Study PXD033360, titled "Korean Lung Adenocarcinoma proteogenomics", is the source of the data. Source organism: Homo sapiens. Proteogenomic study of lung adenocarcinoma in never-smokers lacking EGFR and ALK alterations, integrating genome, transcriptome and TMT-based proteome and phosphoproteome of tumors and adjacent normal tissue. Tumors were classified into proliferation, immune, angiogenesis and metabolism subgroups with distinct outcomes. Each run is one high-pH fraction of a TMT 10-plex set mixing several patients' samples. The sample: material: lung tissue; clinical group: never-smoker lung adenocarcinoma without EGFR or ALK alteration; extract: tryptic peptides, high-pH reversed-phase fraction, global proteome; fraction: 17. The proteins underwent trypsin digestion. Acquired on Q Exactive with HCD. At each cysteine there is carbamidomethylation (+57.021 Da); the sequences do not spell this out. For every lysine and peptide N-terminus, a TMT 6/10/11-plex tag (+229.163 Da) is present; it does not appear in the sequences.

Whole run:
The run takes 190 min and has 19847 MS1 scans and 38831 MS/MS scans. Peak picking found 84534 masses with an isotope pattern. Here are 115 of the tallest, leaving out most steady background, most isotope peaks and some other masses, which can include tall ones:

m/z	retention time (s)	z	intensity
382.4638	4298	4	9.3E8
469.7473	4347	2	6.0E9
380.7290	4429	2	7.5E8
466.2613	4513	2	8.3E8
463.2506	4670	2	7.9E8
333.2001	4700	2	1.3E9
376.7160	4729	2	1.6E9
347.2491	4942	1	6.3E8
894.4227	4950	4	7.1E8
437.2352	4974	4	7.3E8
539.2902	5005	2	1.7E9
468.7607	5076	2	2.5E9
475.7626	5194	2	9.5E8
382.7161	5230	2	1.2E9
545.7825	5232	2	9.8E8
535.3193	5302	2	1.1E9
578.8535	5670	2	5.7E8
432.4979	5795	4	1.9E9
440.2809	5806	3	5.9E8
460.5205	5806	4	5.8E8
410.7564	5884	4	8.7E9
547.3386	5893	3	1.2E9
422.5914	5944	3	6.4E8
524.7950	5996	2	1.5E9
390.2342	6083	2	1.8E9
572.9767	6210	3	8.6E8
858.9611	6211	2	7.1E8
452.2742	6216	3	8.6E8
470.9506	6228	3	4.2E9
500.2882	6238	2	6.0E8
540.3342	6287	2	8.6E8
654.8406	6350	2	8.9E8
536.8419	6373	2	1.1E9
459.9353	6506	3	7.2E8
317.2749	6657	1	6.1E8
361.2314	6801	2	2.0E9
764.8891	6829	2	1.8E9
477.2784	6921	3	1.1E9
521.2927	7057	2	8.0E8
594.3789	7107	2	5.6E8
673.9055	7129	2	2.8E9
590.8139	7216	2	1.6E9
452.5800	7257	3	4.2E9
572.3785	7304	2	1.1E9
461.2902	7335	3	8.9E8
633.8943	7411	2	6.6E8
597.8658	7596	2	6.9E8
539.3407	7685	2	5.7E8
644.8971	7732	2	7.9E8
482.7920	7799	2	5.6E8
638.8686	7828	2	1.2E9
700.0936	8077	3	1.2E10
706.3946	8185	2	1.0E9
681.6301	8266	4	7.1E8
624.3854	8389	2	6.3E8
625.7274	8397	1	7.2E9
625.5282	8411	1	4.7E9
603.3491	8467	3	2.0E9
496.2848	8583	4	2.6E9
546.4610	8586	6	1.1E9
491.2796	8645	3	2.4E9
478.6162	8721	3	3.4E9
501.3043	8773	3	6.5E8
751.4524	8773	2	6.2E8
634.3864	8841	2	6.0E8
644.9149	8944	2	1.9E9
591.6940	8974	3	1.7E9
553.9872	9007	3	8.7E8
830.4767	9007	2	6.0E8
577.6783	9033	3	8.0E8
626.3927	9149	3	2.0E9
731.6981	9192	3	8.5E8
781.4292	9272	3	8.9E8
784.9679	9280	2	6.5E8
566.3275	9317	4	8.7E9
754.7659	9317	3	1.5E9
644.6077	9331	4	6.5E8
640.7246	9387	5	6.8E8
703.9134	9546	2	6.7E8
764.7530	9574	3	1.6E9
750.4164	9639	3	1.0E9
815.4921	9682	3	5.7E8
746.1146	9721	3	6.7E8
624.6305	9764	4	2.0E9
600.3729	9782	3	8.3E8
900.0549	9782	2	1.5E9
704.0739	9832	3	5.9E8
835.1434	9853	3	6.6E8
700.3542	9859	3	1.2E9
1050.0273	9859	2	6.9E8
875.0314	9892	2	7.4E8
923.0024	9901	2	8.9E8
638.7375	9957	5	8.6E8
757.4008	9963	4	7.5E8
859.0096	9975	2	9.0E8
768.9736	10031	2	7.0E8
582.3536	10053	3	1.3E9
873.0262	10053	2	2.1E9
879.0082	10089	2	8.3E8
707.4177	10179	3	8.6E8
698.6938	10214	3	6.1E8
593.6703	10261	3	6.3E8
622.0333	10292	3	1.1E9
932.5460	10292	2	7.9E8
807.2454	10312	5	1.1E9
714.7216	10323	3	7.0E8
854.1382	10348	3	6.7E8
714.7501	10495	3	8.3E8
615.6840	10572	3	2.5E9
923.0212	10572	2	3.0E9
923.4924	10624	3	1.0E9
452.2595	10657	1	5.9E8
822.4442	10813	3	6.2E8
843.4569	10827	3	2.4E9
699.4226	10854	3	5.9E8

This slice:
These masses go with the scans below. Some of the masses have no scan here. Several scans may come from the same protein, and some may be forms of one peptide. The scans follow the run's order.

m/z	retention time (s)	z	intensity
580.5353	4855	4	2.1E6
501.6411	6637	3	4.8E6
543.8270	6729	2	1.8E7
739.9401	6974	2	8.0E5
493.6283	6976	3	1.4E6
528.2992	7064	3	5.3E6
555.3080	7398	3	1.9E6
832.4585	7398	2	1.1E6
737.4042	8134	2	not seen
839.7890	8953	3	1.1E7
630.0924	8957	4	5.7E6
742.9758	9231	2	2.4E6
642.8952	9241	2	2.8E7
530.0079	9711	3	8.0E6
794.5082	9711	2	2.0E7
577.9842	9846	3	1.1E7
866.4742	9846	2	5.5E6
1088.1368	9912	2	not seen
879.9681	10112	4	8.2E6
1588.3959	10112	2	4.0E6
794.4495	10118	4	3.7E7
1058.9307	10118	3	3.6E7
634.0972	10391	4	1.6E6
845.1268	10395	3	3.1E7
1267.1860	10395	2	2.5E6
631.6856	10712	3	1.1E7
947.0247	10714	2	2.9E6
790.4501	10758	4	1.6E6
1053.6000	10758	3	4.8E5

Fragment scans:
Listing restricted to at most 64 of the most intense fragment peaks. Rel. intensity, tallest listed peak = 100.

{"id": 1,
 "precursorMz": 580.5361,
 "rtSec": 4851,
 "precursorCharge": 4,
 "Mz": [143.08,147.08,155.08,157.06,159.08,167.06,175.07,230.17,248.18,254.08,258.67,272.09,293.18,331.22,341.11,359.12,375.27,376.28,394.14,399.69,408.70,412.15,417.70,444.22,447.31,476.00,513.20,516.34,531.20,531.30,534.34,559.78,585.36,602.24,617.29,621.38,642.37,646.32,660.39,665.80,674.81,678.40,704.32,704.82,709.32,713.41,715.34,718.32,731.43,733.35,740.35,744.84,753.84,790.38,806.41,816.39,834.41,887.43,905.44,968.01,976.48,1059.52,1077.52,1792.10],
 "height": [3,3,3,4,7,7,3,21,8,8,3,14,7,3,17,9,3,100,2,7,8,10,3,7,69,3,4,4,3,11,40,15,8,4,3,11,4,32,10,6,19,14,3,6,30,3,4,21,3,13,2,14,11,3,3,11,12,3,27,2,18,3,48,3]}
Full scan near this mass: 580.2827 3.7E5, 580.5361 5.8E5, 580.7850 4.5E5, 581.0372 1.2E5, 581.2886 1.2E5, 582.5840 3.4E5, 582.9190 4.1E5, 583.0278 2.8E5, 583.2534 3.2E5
Best candidate: TAEDSTAAM(+15.99)SSDSAAGSSAK
Certainty: 0.90
Lower-ranked matches: -
Source protein: RNA-binding protein 47 (RBM47, A0AV96)
Fragment ions: 143.08 = internal AA, 147.08 = internal SS-CO, 157.06 = internal SS-H2O, 159.08 = internal SA, 175.07 = internal SS, 230.17 = intact tag, 258.67 = y3-H2O++, 331.22 = b1, 376.28 = y1, 447.31 = y2, 516.34 = y3-H2O, 531.30 = b3, 534.34 = y3, 621.38 = y4, 646.32 = b4, 660.39 = y5-H2O, 678.40 = y5, 715.34 = b5-H2O, 731.43 = y6-H2O, 733.35 = b5, 806.41 = a6, 816.39 = b6-H2O, 834.41 = b6, 887.43 = b7-H2O, 905.44 = b7, 976.48 = b8, 1059.52 = b9-CH4SO

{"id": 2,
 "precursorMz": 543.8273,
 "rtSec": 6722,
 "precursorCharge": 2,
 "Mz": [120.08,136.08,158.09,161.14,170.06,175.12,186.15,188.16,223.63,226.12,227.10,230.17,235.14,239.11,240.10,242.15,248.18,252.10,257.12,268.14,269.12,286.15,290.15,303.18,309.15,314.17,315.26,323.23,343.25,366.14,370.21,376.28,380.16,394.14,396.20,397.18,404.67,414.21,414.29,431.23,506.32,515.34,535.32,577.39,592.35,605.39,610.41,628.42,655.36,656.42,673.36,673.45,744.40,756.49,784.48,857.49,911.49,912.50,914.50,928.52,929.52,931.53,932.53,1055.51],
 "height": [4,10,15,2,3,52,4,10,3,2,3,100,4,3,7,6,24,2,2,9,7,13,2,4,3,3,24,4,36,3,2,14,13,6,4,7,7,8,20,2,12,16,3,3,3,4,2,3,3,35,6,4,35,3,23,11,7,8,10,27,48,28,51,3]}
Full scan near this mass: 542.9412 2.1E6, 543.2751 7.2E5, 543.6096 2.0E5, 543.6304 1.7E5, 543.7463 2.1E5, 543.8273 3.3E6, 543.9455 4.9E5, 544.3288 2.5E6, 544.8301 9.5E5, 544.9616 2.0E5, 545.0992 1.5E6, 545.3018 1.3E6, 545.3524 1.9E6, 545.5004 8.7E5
Best candidate: IAELQQR
Certainty: 0.75
Lower-ranked matches: LAELQQR (0.15)
Source protein: Nuclear mitotic apparatus protein 1 (NUMA1, Q14980) (or a close relative)
Fragment ions under the best match: 158.09 = y1-NH3, 175.12 = y1, 230.17 = intact tag, 286.15 = y2-NH3, 303.18 = y2, 314.17 = internal AEL, 315.26 = a1, 343.25 = b1, 370.21 = internal LQQ, 414.21 = y3-NH3, 414.29 = b2, 431.23 = y3, 515.34 = a3, 535.32 = precursor-NH3++, 628.42 = a4, 656.42 = b4, 673.36 = y5, 744.40 = y6, 756.49 = a5, 784.48 = b5

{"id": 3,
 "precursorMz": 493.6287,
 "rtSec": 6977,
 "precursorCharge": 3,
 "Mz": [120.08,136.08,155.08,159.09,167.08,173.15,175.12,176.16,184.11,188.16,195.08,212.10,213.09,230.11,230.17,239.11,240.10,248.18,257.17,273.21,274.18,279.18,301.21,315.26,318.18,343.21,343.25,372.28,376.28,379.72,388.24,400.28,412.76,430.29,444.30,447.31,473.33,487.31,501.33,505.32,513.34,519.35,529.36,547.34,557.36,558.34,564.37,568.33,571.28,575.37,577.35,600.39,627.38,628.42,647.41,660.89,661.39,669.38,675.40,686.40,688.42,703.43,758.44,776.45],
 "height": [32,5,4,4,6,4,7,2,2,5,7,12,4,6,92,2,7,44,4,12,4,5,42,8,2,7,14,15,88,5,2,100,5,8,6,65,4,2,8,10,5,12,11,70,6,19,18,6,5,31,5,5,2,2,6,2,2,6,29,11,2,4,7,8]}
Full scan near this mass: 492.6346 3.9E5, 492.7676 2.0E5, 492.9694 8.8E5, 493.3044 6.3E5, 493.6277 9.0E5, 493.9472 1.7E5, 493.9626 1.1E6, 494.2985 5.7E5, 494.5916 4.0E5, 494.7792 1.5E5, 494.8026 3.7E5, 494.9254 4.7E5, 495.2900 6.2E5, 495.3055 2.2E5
Best candidate: AVFQTQQAK
Certainty: 0.99
Lower-ranked matches: -
Source protein: Mitochondrial import receptor subunit TOM40B (TOMM40L, Q969M1)
Fragment ions: 120.08 = imm(F), 212.10 = internal QT-H2O, 230.11 = internal QT, 230.17 = intact tag, 273.21 = a1, 301.21 = b1, 372.28 = a2, 376.28 = y1, 400.28 = b2, 430.29 = y2-NH3, 447.31 = y2, 519.35 = a3, 547.34 = b3, 557.36 = y3-H2O, 558.34 = y3-NH3, 575.37 = y3, 647.41 = a4, 675.40 = b4, 686.40 = y4-NH3, 703.43 = y4, 758.44 = b5-H2O, 776.45 = b5

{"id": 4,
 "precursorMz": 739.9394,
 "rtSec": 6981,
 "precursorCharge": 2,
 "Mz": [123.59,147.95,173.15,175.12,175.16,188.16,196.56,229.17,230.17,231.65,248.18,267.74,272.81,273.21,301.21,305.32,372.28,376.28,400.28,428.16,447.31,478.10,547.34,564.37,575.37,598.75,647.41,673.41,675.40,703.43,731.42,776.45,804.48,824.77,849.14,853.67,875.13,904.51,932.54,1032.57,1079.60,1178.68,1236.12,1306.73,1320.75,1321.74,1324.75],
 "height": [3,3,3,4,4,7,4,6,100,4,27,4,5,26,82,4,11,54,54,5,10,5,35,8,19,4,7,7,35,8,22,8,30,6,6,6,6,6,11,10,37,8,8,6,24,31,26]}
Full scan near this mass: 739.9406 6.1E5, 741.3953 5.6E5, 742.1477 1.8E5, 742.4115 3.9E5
Same neutral mass as scan 3, at another charge and at about the same time. Recurring here: that scan's b2, b3, b4, b5, y1, y2, y3 and y4.
Best candidate: AVFQTQQAK
Certainty: 0.99
Lower-ranked matches: -
Source protein: Mitochondrial import receptor subunit TOM40B (TOMM40L, Q969M1)
Fragment ions: 230.17 = intact tag, 273.21 = a1, 301.21 = b1, 372.28 = a2, 376.28 = y1, 400.28 = b2, 447.31 = y2, 547.34 = b3, 575.37 = y3, 647.41 = a4, 675.40 = b4, 703.43 = y4, 731.42 = precursor-NH3++, 776.45 = b5, 804.48 = y5, 904.51 = b6, 932.54 = y6, 1032.57 = b7, 1079.60 = y7

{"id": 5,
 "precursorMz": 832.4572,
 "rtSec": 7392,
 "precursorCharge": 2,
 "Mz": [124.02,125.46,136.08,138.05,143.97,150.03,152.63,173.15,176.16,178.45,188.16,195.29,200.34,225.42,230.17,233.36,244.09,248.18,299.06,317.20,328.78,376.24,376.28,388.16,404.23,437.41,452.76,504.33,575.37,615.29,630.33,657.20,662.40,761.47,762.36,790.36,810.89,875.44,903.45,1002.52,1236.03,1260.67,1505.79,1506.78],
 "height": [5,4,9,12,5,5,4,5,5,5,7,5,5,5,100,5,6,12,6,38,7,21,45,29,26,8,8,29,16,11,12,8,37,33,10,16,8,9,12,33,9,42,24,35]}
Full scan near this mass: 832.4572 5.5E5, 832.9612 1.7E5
Best candidate: SSPECLVSAQK
Certainty: 0.99
Lower-ranked matches: -
Source protein: Nuclear mitotic apparatus protein 1 (NUMA1, Q14980)
Fragment ions: 230.17 = intact tag, 317.20 = b1, 376.24 = a2, 376.28 = y1, 404.23 = b2, 504.33 = y2, 575.37 = y3, 630.33 = b4, 662.40 = y4, 761.47 = y5, 762.36 = a5, 790.36 = b5, 875.44 = a6, 903.45 = b6, 1002.52 = b7, 1260.67 = y9

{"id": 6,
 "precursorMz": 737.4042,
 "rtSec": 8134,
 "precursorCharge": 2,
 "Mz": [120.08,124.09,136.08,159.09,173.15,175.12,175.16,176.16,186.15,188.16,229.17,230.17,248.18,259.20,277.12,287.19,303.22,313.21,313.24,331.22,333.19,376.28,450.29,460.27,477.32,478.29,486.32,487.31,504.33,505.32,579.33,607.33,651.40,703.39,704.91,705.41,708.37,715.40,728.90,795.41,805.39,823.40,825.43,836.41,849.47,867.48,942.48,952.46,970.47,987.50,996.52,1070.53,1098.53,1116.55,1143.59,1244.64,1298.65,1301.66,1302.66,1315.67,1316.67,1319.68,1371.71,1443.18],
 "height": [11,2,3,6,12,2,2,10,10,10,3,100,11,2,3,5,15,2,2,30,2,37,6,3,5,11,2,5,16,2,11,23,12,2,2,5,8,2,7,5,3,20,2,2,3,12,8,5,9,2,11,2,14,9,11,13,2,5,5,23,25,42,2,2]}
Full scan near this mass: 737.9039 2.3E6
Best candidate: TFEESFQK
Certainty: 0.99
Lower-ranked matches: -
Source protein: Carbamoyl-phosphate synthase [ammonia], mitochondrial (CPS1, P31327)
Fragment ions: 120.08 = imm(F), 230.17 = intact tag, 277.12 = internal FE, 303.22 = a1, 331.22 = b1, 376.28 = y1, 450.29 = a2, 460.27 = b2-H2O, 478.29 = b2, 486.32 = y2-H2O, 487.31 = y2-NH3, 504.33 = y2, 579.33 = a3, 607.33 = b3, 651.40 = y3, 728.90 = precursor-NH3++, 795.41 = a5, 805.39 = b5-H2O, 823.40 = b5, 849.47 = y5-H2O, 867.48 = y5, 942.48 = a6, 952.46 = b6-H2O, 970.47 = b6, 996.52 = y6, 1070.53 = a7, 1098.53 = b7, 1143.59 = y7

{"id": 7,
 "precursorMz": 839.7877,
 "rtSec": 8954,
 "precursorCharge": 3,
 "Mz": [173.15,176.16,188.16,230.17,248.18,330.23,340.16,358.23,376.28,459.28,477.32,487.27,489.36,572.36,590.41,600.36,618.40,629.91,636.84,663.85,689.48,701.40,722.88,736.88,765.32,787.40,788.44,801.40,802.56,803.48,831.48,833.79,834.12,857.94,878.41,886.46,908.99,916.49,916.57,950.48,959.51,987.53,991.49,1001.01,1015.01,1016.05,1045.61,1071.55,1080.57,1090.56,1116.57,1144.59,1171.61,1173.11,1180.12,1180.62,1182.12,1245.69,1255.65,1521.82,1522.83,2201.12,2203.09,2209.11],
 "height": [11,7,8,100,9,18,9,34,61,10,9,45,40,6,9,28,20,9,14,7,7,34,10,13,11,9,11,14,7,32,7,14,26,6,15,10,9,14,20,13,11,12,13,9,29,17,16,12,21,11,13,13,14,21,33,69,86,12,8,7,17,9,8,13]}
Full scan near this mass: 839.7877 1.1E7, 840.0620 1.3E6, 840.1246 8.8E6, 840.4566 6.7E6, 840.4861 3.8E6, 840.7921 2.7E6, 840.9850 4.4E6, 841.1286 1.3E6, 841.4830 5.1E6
Best candidate: QELTSQAERAEELGQELK
Certainty: 0.99
Lower-ranked matches: -
Source protein: Nuclear mitotic apparatus protein 1 (NUMA1, Q14980)
Fragment ions: 230.17 = intact tag, 330.23 = a1, 358.23 = b1, 376.28 = y1, 459.28 = a2, 487.27 = b2, 489.36 = y2, 572.36 = a3, 600.36 = b3, 618.40 = y3, 636.84 = b9++, 663.85 = b10-NH3++, 701.40 = b4, 736.88 = b11++, 788.44 = b5, 801.40 = b12++, 803.48 = y5, 833.79 = precursor-H2O+++, 834.12 = precursor-NH3+++, 857.94 = b13++, 886.46 = b14++, 908.99 = y14++, 916.49 = b6, 916.57 = y6, 950.48 = b15++, 959.51 = y15++, 987.53 = b7, 1015.01 = b16++, 1016.05 = y16++, 1045.61 = y7, 1071.55 = b17++, 1080.57 = y17++, 1116.57 = b8, 1245.69 = y9, 1255.65 = b9-NH3
Likely co-fragmented peptide: CCSGAIIVLTK/2 at m/z 840.48, with 477.32 = y2, 590.41 = y3, 689.48 = y4, 765.32 = b5, 802.56 = y5, 878.41 = b6, 991.49 = b7, 1090.56 = b8

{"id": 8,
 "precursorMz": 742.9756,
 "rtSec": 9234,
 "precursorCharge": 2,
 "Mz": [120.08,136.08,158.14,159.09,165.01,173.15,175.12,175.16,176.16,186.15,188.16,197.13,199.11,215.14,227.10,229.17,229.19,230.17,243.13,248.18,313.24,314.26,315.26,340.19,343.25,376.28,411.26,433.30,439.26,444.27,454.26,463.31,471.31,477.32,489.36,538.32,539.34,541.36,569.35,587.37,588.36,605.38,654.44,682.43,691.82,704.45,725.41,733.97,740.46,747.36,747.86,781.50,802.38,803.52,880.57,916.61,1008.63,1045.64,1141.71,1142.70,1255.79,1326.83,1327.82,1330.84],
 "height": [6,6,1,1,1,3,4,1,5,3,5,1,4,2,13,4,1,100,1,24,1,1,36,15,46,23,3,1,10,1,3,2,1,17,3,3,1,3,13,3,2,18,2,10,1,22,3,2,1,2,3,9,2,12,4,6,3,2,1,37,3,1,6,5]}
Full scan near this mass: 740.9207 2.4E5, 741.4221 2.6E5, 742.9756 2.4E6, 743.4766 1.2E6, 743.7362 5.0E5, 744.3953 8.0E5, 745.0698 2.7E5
Best candidate: LPEIVVQTK
Certainty: 0.99
Lower-ranked matches: -
Source protein: Probable D-lactate dehydrogenase, mitochondrial (LDHD, Q86WU2)
Fragment ions: 199.11 = internal PE-CO, 215.14 = internal EI-CO, 227.10 = internal PE, 230.17 = intact tag, 243.13 = internal EI, 315.26 = a1, 340.19 = internal PEI, 343.25 = b1, 376.28 = y1, 439.26 = internal PEIV, 477.32 = y2, 538.32 = internal PEIVV, 541.36 = a3, 569.35 = b3, 587.37 = y3-H2O, 588.36 = y3-NH3, 605.38 = y3, 654.44 = a4, 682.43 = b4, 704.45 = y4, 733.97 = precursor-H2O++, 781.50 = b5, 803.52 = y5, 880.57 = b6, 916.61 = y6, 1008.63 = b7, 1045.64 = y7, 1142.70 = y8

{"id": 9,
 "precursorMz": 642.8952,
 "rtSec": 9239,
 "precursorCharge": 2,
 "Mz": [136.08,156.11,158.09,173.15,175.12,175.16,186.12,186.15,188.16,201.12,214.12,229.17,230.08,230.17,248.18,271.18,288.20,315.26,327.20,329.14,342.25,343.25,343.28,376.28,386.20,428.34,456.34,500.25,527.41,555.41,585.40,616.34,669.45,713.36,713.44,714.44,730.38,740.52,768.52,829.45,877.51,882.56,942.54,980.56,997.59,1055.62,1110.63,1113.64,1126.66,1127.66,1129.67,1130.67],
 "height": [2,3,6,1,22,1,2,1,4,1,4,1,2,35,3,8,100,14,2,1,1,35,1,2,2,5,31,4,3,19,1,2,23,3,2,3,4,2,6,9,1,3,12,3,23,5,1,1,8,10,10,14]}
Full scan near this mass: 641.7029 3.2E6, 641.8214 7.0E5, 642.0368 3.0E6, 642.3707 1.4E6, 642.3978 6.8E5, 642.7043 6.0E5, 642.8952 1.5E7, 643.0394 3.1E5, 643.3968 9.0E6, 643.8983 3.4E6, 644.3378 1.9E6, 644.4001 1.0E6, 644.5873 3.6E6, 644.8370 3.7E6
Best candidate: LIVNVNDLR
Certainty: 0.99
Lower-ranked matches: -
Source protein: DNA replication licensing factor MCM3 (MCM3, P25205)
Fragment ions: 158.09 = y1-NH3, 175.12 = y1, 186.12 = internal VN-CO, 214.12 = internal VN, 230.08 = internal ND, 230.17 = intact tag, 271.18 = y2-NH3, 288.20 = y2, 315.26 = a1, 327.20 = internal IVN, 329.14 = internal VND, 343.25 = b1, 386.20 = y3-NH3, 428.34 = a2, 456.34 = b2, 500.25 = y4-NH3, 527.41 = a3, 555.41 = b3, 616.34 = y5, 669.45 = b4, 713.36 = y6-NH3, 730.38 = y6, 740.52 = a5, 768.52 = b5, 829.45 = y7, 882.56 = b6, 942.54 = y8, 980.56 = b7-NH3, 997.59 = b7

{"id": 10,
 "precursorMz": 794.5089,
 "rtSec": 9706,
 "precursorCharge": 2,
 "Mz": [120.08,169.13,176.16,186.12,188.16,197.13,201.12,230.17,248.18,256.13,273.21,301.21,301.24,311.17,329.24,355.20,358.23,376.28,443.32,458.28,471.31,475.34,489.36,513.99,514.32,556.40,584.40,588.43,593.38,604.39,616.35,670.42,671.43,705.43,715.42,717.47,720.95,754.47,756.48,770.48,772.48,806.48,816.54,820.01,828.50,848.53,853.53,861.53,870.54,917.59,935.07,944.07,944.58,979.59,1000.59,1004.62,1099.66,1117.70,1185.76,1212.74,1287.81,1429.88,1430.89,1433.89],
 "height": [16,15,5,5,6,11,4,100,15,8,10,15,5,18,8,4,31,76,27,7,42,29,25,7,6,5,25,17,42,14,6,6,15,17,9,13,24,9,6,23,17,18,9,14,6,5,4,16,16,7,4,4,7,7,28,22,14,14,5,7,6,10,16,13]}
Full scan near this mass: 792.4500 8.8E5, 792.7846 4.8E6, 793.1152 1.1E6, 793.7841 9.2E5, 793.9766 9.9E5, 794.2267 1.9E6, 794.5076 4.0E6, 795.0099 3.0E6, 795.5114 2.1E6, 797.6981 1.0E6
Best candidate: AGIISTVEVLK
Certainty: 0.99
Lower-ranked matches: -
Source protein: Puromycin-sensitive aminopeptidase (NPEPPS, P55786)
Fragment ions: 201.12 = internal IS, 230.17 = intact tag, 273.21 = a1, 301.21 = b1, 358.23 = b2, 376.28 = y1, 443.32 = a3, 471.31 = b3, 489.36 = y2, 556.40 = a4, 584.40 = b4, 588.43 = y3, 671.43 = b5, 717.47 = y4, 754.47 = b6-H2O, 772.48 = b6, 816.54 = y5, 853.53 = b7-H2O, 917.59 = y6, 1000.59 = b8, 1004.62 = y7, 1099.66 = b9, 1117.70 = y8, 1212.74 = b10, 1287.81 = y10

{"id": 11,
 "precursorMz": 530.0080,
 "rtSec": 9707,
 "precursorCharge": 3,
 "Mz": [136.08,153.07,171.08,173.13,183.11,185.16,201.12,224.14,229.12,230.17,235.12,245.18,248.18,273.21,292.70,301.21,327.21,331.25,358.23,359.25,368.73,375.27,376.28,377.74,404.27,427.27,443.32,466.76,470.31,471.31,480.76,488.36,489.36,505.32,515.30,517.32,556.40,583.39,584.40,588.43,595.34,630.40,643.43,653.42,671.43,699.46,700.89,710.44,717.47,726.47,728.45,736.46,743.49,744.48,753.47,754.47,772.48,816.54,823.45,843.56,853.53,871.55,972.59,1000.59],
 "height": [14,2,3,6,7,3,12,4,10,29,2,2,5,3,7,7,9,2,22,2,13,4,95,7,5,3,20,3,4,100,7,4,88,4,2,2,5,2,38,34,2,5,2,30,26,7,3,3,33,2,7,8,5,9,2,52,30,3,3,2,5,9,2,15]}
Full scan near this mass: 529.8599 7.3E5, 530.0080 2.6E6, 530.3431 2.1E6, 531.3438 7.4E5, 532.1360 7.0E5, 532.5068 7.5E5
Same neutral mass as scan 10, in a different charge state and at about the same time. The peaks in common include scan 10's b5, b6, b8, y1, y2, y3, y4 and y5.
Best candidate: AGIISTVEVLK
Certainty: 0.99
Lower-ranked matches: -
Source protein: Puromycin-sensitive aminopeptidase (NPEPPS, P55786)
Fragment ions: 173.13 = internal IS-CO, 183.11 = internal IS-H2O, 201.12 = internal IS, 229.12 = internal VE, 230.17 = intact tag, 245.18 = y2++, 273.21 = a1, 301.21 = b1, 358.23 = b2, 359.25 = y1-NH3, 376.28 = y1, 443.32 = a3, 471.31 = b3, 489.36 = y2, 556.40 = a4, 584.40 = b4, 588.43 = y3, 643.43 = a5, 653.42 = b5-H2O, 671.43 = b5, 699.46 = y4-H2O, 717.47 = y4, 744.48 = a6, 754.47 = b6-H2O, 772.48 = b6, 816.54 = y5, 853.53 = b7-H2O, 871.55 = b7, 972.59 = a8, 1000.59 = b8

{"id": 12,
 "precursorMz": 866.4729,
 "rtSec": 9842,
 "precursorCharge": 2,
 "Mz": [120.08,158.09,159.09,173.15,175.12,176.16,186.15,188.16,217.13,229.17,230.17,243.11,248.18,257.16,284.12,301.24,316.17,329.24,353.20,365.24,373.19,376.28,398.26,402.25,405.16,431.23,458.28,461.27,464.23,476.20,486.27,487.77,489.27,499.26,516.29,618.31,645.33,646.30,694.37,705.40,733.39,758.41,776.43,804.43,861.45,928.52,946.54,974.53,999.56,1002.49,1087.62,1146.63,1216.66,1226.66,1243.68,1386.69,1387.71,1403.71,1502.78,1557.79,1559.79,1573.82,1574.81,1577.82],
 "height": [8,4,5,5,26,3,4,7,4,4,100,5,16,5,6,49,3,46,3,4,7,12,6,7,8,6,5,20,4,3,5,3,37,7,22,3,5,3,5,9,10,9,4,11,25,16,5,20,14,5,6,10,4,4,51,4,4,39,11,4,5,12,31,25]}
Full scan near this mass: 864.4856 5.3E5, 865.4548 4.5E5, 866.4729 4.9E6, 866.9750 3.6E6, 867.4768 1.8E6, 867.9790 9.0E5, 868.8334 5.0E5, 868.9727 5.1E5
Best candidate: VCPFAGILENGAVR
Certainty: 0.99
Lower-ranked matches: -
Source protein: Beta-2-glycoprotein 1 (APOH, P02749)
Fragment ions: 120.08 = imm(F), 158.09 = y1-NH3, 175.12 = y1, 230.17 = intact tag, 243.11 = internal NGA, 257.16 = y2-NH3, 301.24 = a1, 316.17 = internal PFA, 329.24 = b1, 373.19 = internal PFAG, 402.25 = y4, 405.16 = internal CPF, 461.27 = a2, 476.20 = internal CPFA, 486.27 = internal PFAGI, 489.27 = b2, 499.26 = y5-NH3, 516.29 = y5, 645.33 = y6, 705.40 = a4, 733.39 = b4, 758.41 = y7, 776.43 = a5, 804.43 = b5, 861.45 = b6, 928.52 = y9, 946.54 = a7, 974.53 = b7, 999.56 = y10, 1087.62 = b8, 1146.63 = y11, 1216.66 = b9, 1226.66 = y12-NH3, 1243.68 = y12, 1386.69 = y13-NH3, 1403.71 = y13

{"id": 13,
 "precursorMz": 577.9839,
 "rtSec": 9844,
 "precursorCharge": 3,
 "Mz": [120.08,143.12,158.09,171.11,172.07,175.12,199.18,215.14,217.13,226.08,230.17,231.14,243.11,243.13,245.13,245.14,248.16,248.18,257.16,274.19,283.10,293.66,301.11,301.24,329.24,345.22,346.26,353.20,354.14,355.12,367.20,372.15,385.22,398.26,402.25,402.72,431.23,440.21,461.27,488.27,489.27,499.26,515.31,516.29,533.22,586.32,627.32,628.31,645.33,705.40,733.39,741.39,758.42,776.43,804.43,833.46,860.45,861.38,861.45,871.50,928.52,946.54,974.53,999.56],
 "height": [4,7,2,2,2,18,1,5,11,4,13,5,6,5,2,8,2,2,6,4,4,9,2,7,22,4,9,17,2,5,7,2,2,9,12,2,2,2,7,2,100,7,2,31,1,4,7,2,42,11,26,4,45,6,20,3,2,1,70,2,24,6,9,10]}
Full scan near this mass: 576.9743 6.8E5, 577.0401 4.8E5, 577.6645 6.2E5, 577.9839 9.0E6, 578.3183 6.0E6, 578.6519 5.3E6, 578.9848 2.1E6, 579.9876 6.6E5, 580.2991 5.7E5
Same neutral mass as scan 12, in a different charge state and at about the same time. Shared peaks include that scan's b7, y1, y4, y5, y6, y7, y9 and y10.
Best candidate: VCPFAGILENGAVR
Certainty: 0.99
Lower-ranked matches: -
Source protein: Beta-2-glycoprotein 1 (APOH, P02749)
Fragment ions: 120.08 = imm(F), 143.12 = internal GI-CO, 158.09 = y1-NH3, 171.11 = internal GI, 172.07 = internal NG, 175.12 = y1, 215.14 = internal LE-CO, 217.13 = internal PF-CO, 230.17 = intact tag, 243.11 = internal NGA, 243.13 = internal LE, 245.13 = internal PF, 257.16 = y2-NH3, 274.19 = y2, 283.10 = internal ENG-H2O, 301.11 = internal ENG, 301.24 = a1, 329.24 = b1, 345.22 = y3, 372.15 = internal ENGA, 385.22 = y4-NH3, 402.25 = y4, 461.27 = a2, 489.27 = b2, 499.26 = y5-NH3, 516.29 = y5, 586.32 = b3, 627.32 = y6-H2O, 628.31 = y6-NH3, 645.33 = y6, 705.40 = a4, 733.39 = b4, 741.39 = y7-NH3, 758.42 = y7, 776.43 = a5, 804.43 = b5, 833.46 = a6, 861.45 = b6, 871.50 = y8, 928.52 = y9, 946.54 = a7, 974.53 = b7, 999.56 = y10

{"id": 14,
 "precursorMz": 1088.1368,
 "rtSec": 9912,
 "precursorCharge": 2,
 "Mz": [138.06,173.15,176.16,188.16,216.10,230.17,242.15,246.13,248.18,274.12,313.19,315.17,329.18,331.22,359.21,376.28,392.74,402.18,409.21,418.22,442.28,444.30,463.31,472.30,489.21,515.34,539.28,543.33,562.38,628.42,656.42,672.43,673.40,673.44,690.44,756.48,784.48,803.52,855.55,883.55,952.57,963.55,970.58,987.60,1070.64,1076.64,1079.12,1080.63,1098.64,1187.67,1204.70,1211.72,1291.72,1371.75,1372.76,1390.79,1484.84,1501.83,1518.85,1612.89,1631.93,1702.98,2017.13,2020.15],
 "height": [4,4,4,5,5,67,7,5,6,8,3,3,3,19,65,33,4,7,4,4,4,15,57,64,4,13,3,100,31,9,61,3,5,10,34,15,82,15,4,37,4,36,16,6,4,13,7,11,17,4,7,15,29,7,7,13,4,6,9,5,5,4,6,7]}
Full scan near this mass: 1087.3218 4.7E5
Best candidate: ELALQVSQICIQVSK at M+1
Certainty: 0.99
Lower-ranked matches: -
Source protein: Probable ATP-dependent RNA helicase DDX6 (DDX6, P26196)
Fragment ions: 216.10 = internal SQ, 230.17 = intact tag, 242.15 = internal LQ, 246.13 = internal IC-CO, 274.12 = internal IC, 313.19 = internal ALQ, 315.17 = internal QVS, 329.18 = internal SQI, 331.22 = a1, 359.21 = b1, 376.28 = y1, 402.18 = internal QIC, 444.30 = a2, 463.31 = y2, 472.30 = b2, 489.21 = internal SQIC, 515.34 = a3, 543.33 = b3, 562.38 = y3, 628.42 = a4, 656.42 = b4, 672.43 = y4-H2O, 673.40 = y4-NH3, 690.44 = y4, 756.48 = a5, 784.48 = b5, 803.52 = y5, 855.55 = a6, 883.55 = b6, 952.57 = b7-H2O, 963.55 = y6, 970.58 = b7, 1070.64 = a8, 1076.64 = y7, 1079.12 = precursor-NH3++, 1080.63 = b8-H2O, 1098.64 = b8, 1187.67 = y8-NH3, 1204.70 = y8, 1211.72 = b9, 1291.72 = y9, 1371.75 = b10, 1372.76 = b10 isotope, 1390.79 = y10, 1484.84 = b11, 1501.83 = y11-NH3, 1518.85 = y11, 1612.89 = b12, 1631.93 = y12, 1702.98 = y13

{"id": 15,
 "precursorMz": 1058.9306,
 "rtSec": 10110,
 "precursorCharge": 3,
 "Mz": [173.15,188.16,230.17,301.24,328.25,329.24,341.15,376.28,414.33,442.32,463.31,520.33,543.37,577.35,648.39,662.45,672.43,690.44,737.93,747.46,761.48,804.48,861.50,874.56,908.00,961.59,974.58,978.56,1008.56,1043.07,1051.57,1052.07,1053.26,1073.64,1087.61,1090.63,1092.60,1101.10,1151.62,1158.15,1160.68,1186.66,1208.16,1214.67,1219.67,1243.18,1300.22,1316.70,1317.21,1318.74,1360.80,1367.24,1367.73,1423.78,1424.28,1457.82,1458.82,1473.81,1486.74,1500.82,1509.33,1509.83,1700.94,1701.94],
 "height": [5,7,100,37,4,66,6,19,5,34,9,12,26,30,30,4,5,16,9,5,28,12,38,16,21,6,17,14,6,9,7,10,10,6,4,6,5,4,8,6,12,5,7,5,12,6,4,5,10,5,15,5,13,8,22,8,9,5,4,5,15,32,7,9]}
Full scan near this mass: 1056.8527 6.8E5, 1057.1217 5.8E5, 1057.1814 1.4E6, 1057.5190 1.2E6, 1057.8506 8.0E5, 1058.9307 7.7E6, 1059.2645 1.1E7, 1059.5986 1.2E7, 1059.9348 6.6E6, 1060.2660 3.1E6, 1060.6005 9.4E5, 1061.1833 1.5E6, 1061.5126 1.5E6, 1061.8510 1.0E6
Best candidate: VLTFALSEEVRPQDTVSVIGGVAGGSK
Certainty: 0.99
Lower-ranked matches: -
Source protein: Puromycin-sensitive aminopeptidase (NPEPPS, P55786)
Fragment ions: 230.17 = intact tag, 301.24 = a1, 329.24 = b1, 341.15 = internal PQD, 376.28 = y1, 414.33 = a2, 442.32 = b2, 463.31 = y2, 520.33 = y3, 543.37 = b3, 577.35 = y4, 648.39 = y5, 662.45 = a4, 672.43 = b4-H2O, 690.44 = b4, 737.93 = b11++, 747.46 = y6, 761.48 = b5, 804.48 = y7, 861.50 = y8, 874.56 = b6, 908.00 = b14++, 961.59 = b7, 974.58 = y9, 978.56 = y18++, 1043.07 = y19++, 1051.57 = b17++, 1052.07 = b17++ isotope, 1053.26 = precursor-NH3+++, 1073.64 = y10, 1090.63 = b8, 1101.10 = b18++, 1160.68 = y11, 1214.67 = b21++, 1219.67 = b9, 1243.18 = y23++, 1316.70 = y24++, 1317.21 = y24++ isotope, 1318.74 = b10, 1360.80 = y13, 1367.24 = y25++, 1367.73 = y25++ isotope, 1423.78 = y26++, 1424.28 = y26++ isotope, 1457.82 = b11-NH3, 1458.82 = b11-NH3 isotope, 1700.94 = y16, 1701.94 = y16 isotope

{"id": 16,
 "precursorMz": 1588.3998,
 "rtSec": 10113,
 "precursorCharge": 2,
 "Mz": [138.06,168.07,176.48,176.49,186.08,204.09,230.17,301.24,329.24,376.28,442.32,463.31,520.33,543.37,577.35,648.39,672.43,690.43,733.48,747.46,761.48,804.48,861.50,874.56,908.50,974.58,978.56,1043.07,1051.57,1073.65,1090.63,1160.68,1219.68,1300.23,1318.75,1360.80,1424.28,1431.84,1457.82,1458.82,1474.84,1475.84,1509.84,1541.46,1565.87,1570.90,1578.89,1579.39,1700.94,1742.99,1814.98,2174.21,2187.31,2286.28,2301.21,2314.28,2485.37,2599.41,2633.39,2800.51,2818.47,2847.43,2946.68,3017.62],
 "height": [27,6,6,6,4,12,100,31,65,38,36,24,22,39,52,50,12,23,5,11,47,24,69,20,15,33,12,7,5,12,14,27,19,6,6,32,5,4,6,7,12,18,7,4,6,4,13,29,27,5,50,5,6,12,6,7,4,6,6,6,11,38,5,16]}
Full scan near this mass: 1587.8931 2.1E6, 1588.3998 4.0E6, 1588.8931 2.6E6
Best candidate: VLTFALSEEVRPQDTVSVIGGVAGGSK at M+1
Certainty: 0.99
Lower-ranked matches: -
Source protein: Puromycin-sensitive aminopeptidase (NPEPPS, P55786)
Fragment ions: 230.17 = intact tag, 301.24 = a1, 329.24 = b1, 376.28 = y1, 442.32 = b2, 463.31 = y2, 520.33 = y3, 543.37 = b3, 577.35 = y4, 648.39 = y5, 672.43 = b4-H2O, 690.43 = b4, 733.48 = a5, 747.46 = y6, 761.48 = b5, 804.48 = y7, 861.50 = y8, 874.56 = b6, 974.58 = y9, 978.56 = y18++, 1043.07 = y19++, 1051.57 = b17++, 1073.65 = y10, 1090.63 = b8, 1160.68 = y11, 1219.68 = b9, 1318.75 = b10, 1360.80 = y13, 1457.82 = b11-NH3, 1458.82 = b11-NH3 isotope, 1474.84 = b11, 1475.84 = b11 isotope, 1578.89 = precursor-H2O++, 1579.39 = precursor-NH3++, 1700.94 = y16, 1814.98 = b14, 2286.28 = a19, 2301.21 = y21, 2314.28 = b19

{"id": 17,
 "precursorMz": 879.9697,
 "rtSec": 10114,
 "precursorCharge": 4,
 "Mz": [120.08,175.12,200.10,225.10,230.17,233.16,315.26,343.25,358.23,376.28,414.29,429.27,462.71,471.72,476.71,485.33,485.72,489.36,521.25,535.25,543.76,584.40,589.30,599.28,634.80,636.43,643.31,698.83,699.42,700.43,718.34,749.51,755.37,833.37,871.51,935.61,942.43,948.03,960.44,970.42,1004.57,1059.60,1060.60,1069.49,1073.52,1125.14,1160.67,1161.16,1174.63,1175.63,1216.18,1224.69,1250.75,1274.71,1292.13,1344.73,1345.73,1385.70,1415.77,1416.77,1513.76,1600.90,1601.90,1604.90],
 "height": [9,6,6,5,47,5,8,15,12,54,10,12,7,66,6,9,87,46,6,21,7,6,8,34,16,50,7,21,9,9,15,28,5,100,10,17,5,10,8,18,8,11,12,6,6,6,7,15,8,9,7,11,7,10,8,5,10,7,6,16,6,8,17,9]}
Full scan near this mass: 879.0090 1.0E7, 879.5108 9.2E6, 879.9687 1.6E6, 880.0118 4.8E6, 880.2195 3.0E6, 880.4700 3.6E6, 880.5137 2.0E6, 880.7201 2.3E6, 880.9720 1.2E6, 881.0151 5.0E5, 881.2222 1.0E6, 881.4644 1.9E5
Best candidate: QACEDHVQAQILPFREDSLDSVLFLK
Certainty: 0.99
Lower-ranked matches: -
Source protein: Cullin-4A (CUL4A, Q13619)
Fragment ions: 120.08 = imm(F), 200.10 = internal QA, 230.17 = intact tag, 358.23 = b1, 376.28 = y1, 429.27 = b2, 476.71 = b6-H2O++, 485.72 = b6++, 489.36 = y2, 535.25 = b7++, 589.30 = b3, 599.28 = b8++, 634.80 = b9++, 636.43 = y3, 698.83 = b10++, 718.34 = b4, 749.51 = y4, 755.37 = b11++, 833.37 = b5, 935.61 = y6, 942.43 = a6, 948.03 = y14++, 970.42 = b6, 1004.57 = y15++, 1069.49 = b7, 1125.14 = y17++, 1160.67 = y18++, 1161.16 = y18++ isotope, 1216.18 = y19-NH3++, 1224.69 = y19++, 1250.75 = y9
Likely co-fragmented peptide: LAAVDATVNQVLASR/2 at m/z 879.01, with 175.12 = y1, 414.29 = b2, 485.33 = b3, 584.40 = b4, 699.42 = b5, 871.51 = b7

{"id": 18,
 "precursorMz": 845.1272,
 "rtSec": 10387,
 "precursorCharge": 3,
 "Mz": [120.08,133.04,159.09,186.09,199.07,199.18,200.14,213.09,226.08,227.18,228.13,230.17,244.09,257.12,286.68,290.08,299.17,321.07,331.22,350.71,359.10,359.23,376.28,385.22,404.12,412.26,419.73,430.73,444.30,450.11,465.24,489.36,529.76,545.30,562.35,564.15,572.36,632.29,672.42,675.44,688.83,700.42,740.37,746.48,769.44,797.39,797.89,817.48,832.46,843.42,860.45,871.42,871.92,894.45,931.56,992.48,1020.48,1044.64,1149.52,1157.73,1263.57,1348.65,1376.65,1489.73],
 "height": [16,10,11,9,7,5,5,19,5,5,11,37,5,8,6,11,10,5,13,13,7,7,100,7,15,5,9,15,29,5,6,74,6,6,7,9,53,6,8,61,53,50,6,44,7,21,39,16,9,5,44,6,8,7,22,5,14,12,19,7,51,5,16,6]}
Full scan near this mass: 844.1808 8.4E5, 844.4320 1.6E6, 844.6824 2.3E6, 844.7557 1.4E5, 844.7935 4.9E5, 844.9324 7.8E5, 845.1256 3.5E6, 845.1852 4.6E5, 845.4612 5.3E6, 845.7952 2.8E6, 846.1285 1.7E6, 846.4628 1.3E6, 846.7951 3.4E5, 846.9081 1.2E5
Best candidate: TIQQCCENILLNAAWLK
Certainty: 0.99
Lower-ranked matches: -
Source protein: Puromycin-sensitive aminopeptidase (NPEPPS, P55786)
Fragment ions: 133.04 = imm(C(cam)), 159.09 = imm(W), 186.09 = internal NA, 199.18 = internal IL-CO, 200.14 = internal NI-CO, 226.08 = internal EN-H2O, 227.18 = internal IL, 228.13 = internal NI, 230.17 = intact tag, 244.09 = internal EN, 257.12 = internal QQ, 290.08 = internal CE, 299.17 = internal LNA, 321.07 = internal CC, 331.22 = b1, 376.28 = y1, 404.12 = internal CEN, 412.26 = internal LLNA, 444.30 = b2, 450.11 = internal CCE, 489.36 = y2, 564.15 = internal CCEN, 572.36 = b3, 672.42 = a4, 675.44 = y3, 700.42 = b4, 746.48 = y4, 832.46 = a5, 843.42 = b5-NH3, 860.45 = b5, 931.56 = y6, 992.48 = a6, 1020.48 = b6, 1044.64 = y7, 1149.52 = b7, 1157.73 = y8, 1263.57 = b8, 1348.65 = a9, 1376.65 = b9, 1489.73 = b10

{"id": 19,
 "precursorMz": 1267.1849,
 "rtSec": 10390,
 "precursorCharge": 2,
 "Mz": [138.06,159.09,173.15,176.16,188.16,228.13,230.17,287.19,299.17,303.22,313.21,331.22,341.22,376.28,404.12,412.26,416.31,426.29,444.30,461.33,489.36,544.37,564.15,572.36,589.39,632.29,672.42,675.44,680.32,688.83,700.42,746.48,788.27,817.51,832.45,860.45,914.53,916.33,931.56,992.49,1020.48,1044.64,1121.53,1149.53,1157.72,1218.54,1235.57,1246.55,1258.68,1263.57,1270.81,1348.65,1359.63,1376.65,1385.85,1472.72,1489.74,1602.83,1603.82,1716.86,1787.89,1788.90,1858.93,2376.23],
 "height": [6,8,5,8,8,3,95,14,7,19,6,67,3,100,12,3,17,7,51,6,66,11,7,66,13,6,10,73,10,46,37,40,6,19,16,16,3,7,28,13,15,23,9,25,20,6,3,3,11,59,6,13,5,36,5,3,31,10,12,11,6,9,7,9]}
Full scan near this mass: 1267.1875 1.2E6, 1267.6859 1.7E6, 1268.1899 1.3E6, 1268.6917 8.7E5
Same neutral mass as scan 18, at another charge and at about the same time. Recurring here: that scan's b10, y1, y2, y3, y4, y6, y7 and y8.
Best candidate: TIQQCCENILLNAAWLK
Certainty: 0.99
Lower-ranked matches: -
Source protein: Puromycin-sensitive aminopeptidase (NPEPPS, P55786)
Fragment ions: 159.09 = imm(W), 228.13 = internal NI, 230.17 = intact tag, 299.17 = internal LNA, 303.22 = a1, 331.22 = b1, 341.22 = internal NIL, 376.28 = y1, 404.12 = internal CEN, 412.26 = internal LLNA, 416.31 = a2, 426.29 = b2-H2O, 444.30 = b2, 489.36 = y2, 544.37 = a3, 564.15 = internal CCEN, 572.36 = b3, 672.42 = a4, 675.44 = y3, 700.42 = b4, 746.48 = y4, 817.51 = y5, 832.45 = a5, 860.45 = b5, 914.53 = y6-NH3, 931.56 = y6, 992.49 = a6, 1020.48 = b6, 1044.64 = y7, 1121.53 = a7, 1149.53 = b7, 1157.72 = y8, 1235.57 = a8, 1246.55 = b8-NH3, 1258.68 = precursor-NH3++, 1263.57 = b8, 1270.81 = y9, 1348.65 = a9, 1359.63 = b9-NH3, 1376.65 = b9, 1472.72 = b10-NH3, 1489.74 = b10, 1602.83 = b11, 1603.82 = b11 isotope, 1716.86 = b12, 1787.89 = b13, 1788.90 = b13 isotope, 1858.93 = b14

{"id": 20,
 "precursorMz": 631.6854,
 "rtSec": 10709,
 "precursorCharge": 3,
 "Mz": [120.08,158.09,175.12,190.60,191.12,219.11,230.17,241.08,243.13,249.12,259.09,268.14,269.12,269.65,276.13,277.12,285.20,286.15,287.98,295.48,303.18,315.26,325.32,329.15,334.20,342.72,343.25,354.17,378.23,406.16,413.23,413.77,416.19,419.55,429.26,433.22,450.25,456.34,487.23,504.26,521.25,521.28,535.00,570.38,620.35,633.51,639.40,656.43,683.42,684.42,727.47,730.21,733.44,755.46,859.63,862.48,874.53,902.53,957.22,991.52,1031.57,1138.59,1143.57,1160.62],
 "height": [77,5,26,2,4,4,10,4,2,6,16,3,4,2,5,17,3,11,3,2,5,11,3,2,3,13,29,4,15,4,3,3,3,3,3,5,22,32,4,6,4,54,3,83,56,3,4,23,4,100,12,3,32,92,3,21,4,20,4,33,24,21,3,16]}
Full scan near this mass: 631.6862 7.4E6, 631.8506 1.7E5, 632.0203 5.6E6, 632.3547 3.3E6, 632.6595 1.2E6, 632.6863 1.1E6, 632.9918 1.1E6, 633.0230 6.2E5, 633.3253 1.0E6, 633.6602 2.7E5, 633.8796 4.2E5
Best candidate: LLNNAFEELVAFQR
Certainty: 0.99
Lower-ranked matches: -
Source protein: DNA replication licensing factor MCM3 (MCM3, P25205)
Fragment ions: 120.08 = imm(F), 158.09 = y1-NH3, 175.12 = y1, 191.12 = internal AF-CO, 219.11 = internal AF, 230.17 = intact tag, 241.08 = internal EE-H2O, 243.13 = internal EL, 249.12 = internal FE-CO, 259.09 = internal EE, 276.13 = internal FQ, 277.12 = internal FE, 286.15 = y2-NH3, 303.18 = y2, 315.26 = a1, 343.25 = b1, 406.16 = internal FEE, 433.22 = y3-NH3, 450.25 = y3, 456.34 = b2, 504.26 = y4-NH3, 521.28 = y4, 570.38 = b3, 620.35 = y5, 656.43 = a4, 684.42 = b4, 727.47 = a5, 733.44 = y6, 755.46 = b5, 862.48 = y7, 874.53 = a6, 902.53 = b6, 991.52 = y8, 1031.57 = b7, 1138.59 = y9, 1160.62 = b8

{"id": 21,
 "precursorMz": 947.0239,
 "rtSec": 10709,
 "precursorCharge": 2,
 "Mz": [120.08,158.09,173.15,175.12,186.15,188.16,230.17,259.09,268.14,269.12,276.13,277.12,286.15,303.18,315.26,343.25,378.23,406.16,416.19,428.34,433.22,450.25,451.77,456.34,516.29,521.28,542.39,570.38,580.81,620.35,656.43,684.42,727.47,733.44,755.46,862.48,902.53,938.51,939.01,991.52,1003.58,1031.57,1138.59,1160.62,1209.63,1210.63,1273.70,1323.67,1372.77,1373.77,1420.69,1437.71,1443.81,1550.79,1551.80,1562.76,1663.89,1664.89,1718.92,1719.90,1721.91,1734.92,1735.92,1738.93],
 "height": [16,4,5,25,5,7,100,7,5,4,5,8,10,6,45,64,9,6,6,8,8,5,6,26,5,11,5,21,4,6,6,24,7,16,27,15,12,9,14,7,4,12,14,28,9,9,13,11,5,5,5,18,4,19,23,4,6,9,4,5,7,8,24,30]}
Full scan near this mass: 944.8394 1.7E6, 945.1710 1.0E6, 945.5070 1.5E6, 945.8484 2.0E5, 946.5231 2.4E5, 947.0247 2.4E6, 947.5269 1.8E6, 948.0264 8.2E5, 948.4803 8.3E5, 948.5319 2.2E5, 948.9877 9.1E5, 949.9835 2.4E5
Same neutral mass as scan 20, in a different charge state and at about the same time. Shared peaks include scan 20's y2, y3, y4, y5, y6, y7, y8 and y9.
Best candidate: LLNNAFEELVAFQR
Certainty: 0.99
Lower-ranked matches: -
Source protein: DNA replication licensing factor MCM3 (MCM3, P25205)
Fragment ions: 120.08 = imm(F), 158.09 = y1-NH3, 175.12 = y1, 230.17 = intact tag, 259.09 = internal EE, 276.13 = internal FQ, 277.12 = internal FE, 286.15 = y2-NH3, 303.18 = y2, 315.26 = a1, 343.25 = b1, 406.16 = internal FEE, 428.34 = a2, 433.22 = y3-NH3, 450.25 = y3, 456.34 = b2, 521.28 = y4, 542.39 = a3, 570.38 = b3, 620.35 = y5, 656.43 = a4, 684.42 = b4, 727.47 = a5, 733.44 = y6, 755.46 = b5, 862.48 = y7, 902.53 = b6, 938.51 = precursor-NH3++, 939.01 = precursor-NH3++ isotope, 991.52 = y8, 1003.58 = a7, 1031.57 = b7, 1138.59 = y9, 1160.62 = b8, 1209.63 = y10, 1210.63 = y10 isotope, 1273.70 = b9, 1323.67 = y11, 1372.77 = b10, 1373.77 = b10 isotope, 1420.69 = y12-NH3, 1437.71 = y12, 1443.81 = b11, 1550.79 = y13, 1551.80 = y13 isotope

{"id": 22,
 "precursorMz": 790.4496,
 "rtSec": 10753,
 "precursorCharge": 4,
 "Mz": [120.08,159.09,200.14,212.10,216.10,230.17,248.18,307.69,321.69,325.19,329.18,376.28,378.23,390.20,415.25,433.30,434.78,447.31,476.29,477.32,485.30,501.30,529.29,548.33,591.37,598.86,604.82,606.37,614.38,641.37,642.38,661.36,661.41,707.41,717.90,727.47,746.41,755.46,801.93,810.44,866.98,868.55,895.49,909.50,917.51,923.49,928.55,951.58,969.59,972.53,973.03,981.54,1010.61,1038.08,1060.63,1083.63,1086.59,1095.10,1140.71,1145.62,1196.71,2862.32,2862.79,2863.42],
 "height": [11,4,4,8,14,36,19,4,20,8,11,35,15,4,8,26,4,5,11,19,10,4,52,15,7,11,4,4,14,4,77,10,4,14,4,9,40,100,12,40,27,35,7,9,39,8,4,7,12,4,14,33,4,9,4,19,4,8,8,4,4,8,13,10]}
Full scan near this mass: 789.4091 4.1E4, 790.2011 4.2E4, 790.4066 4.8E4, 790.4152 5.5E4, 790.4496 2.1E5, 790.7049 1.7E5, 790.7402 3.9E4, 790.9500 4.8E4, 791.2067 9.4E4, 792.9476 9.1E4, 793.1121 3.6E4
Best candidate: GQNLLLTNLQTIQGILERSETETK at M+1
Certainty: 0.99
Lower-ranked matches: -
Source protein: Nucleoprotein TPR (TPR, P12270)
Fragment ions: 216.10 = internal TN, 230.17 = intact tag, 329.18 = internal LTN, 376.28 = y1, 415.25 = b2, 477.32 = y2, 501.30 = a3, 529.29 = b3, 604.82 = y8++, 606.37 = y3, 614.38 = a4, 642.38 = b4, 661.36 = y9++, 707.41 = y4, 717.90 = y10++, 727.47 = a5, 746.41 = y11++, 755.46 = b5, 801.93 = y12-NH3++, 810.44 = y12++, 866.98 = y13++, 868.55 = b6, 917.51 = y14++, 923.49 = y6, 951.58 = b7-H2O, 969.59 = b7, 972.53 = y15-H2O++, 973.03 = y15-NH3++, 981.54 = y15++, 1038.08 = y16++, 1083.63 = b8, 1086.59 = y17-NH3++, 1095.10 = y17++, 1145.62 = y18++, 1196.71 = b9

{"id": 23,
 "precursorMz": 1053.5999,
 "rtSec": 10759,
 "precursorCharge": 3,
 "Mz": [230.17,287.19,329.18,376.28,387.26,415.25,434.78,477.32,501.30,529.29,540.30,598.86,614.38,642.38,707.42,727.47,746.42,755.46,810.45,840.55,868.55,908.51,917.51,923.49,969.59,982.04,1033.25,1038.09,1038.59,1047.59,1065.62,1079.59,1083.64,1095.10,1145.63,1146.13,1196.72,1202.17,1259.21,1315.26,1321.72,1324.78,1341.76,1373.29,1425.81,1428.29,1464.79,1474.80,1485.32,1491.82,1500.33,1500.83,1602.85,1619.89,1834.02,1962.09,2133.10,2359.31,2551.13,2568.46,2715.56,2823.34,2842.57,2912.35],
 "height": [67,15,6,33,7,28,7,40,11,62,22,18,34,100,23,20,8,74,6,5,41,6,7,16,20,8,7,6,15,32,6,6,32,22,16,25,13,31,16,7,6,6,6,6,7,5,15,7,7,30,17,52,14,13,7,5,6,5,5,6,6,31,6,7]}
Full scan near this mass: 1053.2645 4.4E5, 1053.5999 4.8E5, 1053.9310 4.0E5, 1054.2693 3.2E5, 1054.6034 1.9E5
Best candidate: GQNLLLTNLQTIQGILERSETETK at M+1
Certainty: 0.99
Lower-ranked matches: -
Source protein: Nucleoprotein TPR (TPR, P12270)
Fragment ions: 230.17 = intact tag, 287.19 = b1, 329.18 = internal LTN, 376.28 = y1, 387.26 = a2, 415.25 = b2, 477.32 = y2, 501.30 = a3, 529.29 = b3, 540.30 = y7++, 614.38 = a4, 642.38 = b4, 707.42 = y4, 727.47 = a5, 746.42 = y11++, 755.46 = b5, 810.45 = y12++, 840.55 = a6, 868.55 = b6, 908.51 = y14-H2O++, 917.51 = y14++, 923.49 = y6, 969.59 = b7, 1038.09 = y16++, 1038.59 = y16++ isotope, 1047.59 = precursor-NH3+++, 1065.62 = b8-H2O, 1079.59 = y7, 1083.64 = b8, 1095.10 = y17++, 1145.63 = y18++, 1146.13 = y18++ isotope, 1196.72 = b9, 1202.17 = y19++, 1315.26 = y21++, 1321.72 = y9, 1324.78 = b10, 1425.81 = b11, 1474.80 = y11-NH3, 1491.82 = y11, 1602.85 = y12-NH3, 1619.89 = y12, 1834.02 = y14, 1962.09 = y15

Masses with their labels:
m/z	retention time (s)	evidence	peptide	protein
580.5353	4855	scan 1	TAEDSTAAM(+15.99)SSDSAAGSSAK	RBM47
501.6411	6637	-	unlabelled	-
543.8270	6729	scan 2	IAELQQR (I or L uncertain)	NUMA1 (or a close relative)
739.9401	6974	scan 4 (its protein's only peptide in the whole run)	AVFQTQQAK	TOMM40L (rests on one peptide)
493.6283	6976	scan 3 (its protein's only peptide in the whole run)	AVFQTQQAK	TOMM40L (rests on one peptide)
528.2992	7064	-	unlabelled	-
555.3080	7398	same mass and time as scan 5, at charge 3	SSPECLVSAQK	NUMA1
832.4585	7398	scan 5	SSPECLVSAQK	NUMA1
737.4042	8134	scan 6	TFEESFQK	CPS1
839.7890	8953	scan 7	QELTSQAERAEELGQELK	NUMA1
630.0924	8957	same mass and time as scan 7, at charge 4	QELTSQAERAEELGQELK	NUMA1
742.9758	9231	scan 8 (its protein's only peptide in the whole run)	LPEIVVQTK	LDHD (rests on one peptide)
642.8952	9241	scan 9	LIVNVNDLR	MCM3
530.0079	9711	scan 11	AGIISTVEVLK	NPEPPS
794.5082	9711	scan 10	AGIISTVEVLK	NPEPPS
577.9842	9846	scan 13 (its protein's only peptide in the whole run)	VCPFAGILENGAVR	APOH (rests on one peptide)
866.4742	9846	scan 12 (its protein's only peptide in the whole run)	VCPFAGILENGAVR	APOH (rests on one peptide)
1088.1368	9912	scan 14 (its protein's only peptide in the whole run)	ELALQVSQICIQVSK at M+1	DDX6 (rests on one peptide)
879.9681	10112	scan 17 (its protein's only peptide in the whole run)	QACEDHVQAQILPFREDSLDSVLFLK	CUL4A (rests on one peptide)
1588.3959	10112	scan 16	VLTFALSEEVRPQDTVSVIGGVAGGSK at M+1	NPEPPS
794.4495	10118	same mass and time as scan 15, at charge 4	VLTFALSEEVRPQDTVSVIGGVAGGSK	NPEPPS
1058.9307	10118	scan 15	VLTFALSEEVRPQDTVSVIGGVAGGSK	NPEPPS
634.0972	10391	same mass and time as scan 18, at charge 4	TIQQCCENILLNAAWLK	NPEPPS
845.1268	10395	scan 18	TIQQCCENILLNAAWLK	NPEPPS
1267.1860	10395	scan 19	TIQQCCENILLNAAWLK	NPEPPS
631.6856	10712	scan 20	LLNNAFEELVAFQR	MCM3
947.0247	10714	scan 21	LLNNAFEELVAFQR	MCM3
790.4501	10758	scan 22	GQNLLLTNLQTIQGILERSETETK at M+1	TPR
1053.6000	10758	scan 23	GQNLLLTNLQTIQGILERSETETK at M+1	TPR

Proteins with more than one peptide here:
- Scans 2, 5 and 7: 3 peptides of Nuclear mitotic apparatus protein 1 (NUMA1, Q14980). These scans cover residues 76-86, 1313-1330 and 1920-1926 of its 2115 residues. 1 of the peptides could also come from a close relative.
- Scans 9, 20 and 21: 2 peptides of DNA replication licensing factor MCM3 (MCM3, P25205). These scans cover residues 47-55 and 65-78 of its 808 residues.
- Scans 10, 11, 15, 16, 18 and 19: 3 peptides of Puromycin-sensitive aminopeptidase (NPEPPS, P55786). These scans cover residues 628-638, 795-821 and 883-899 of its 919 residues.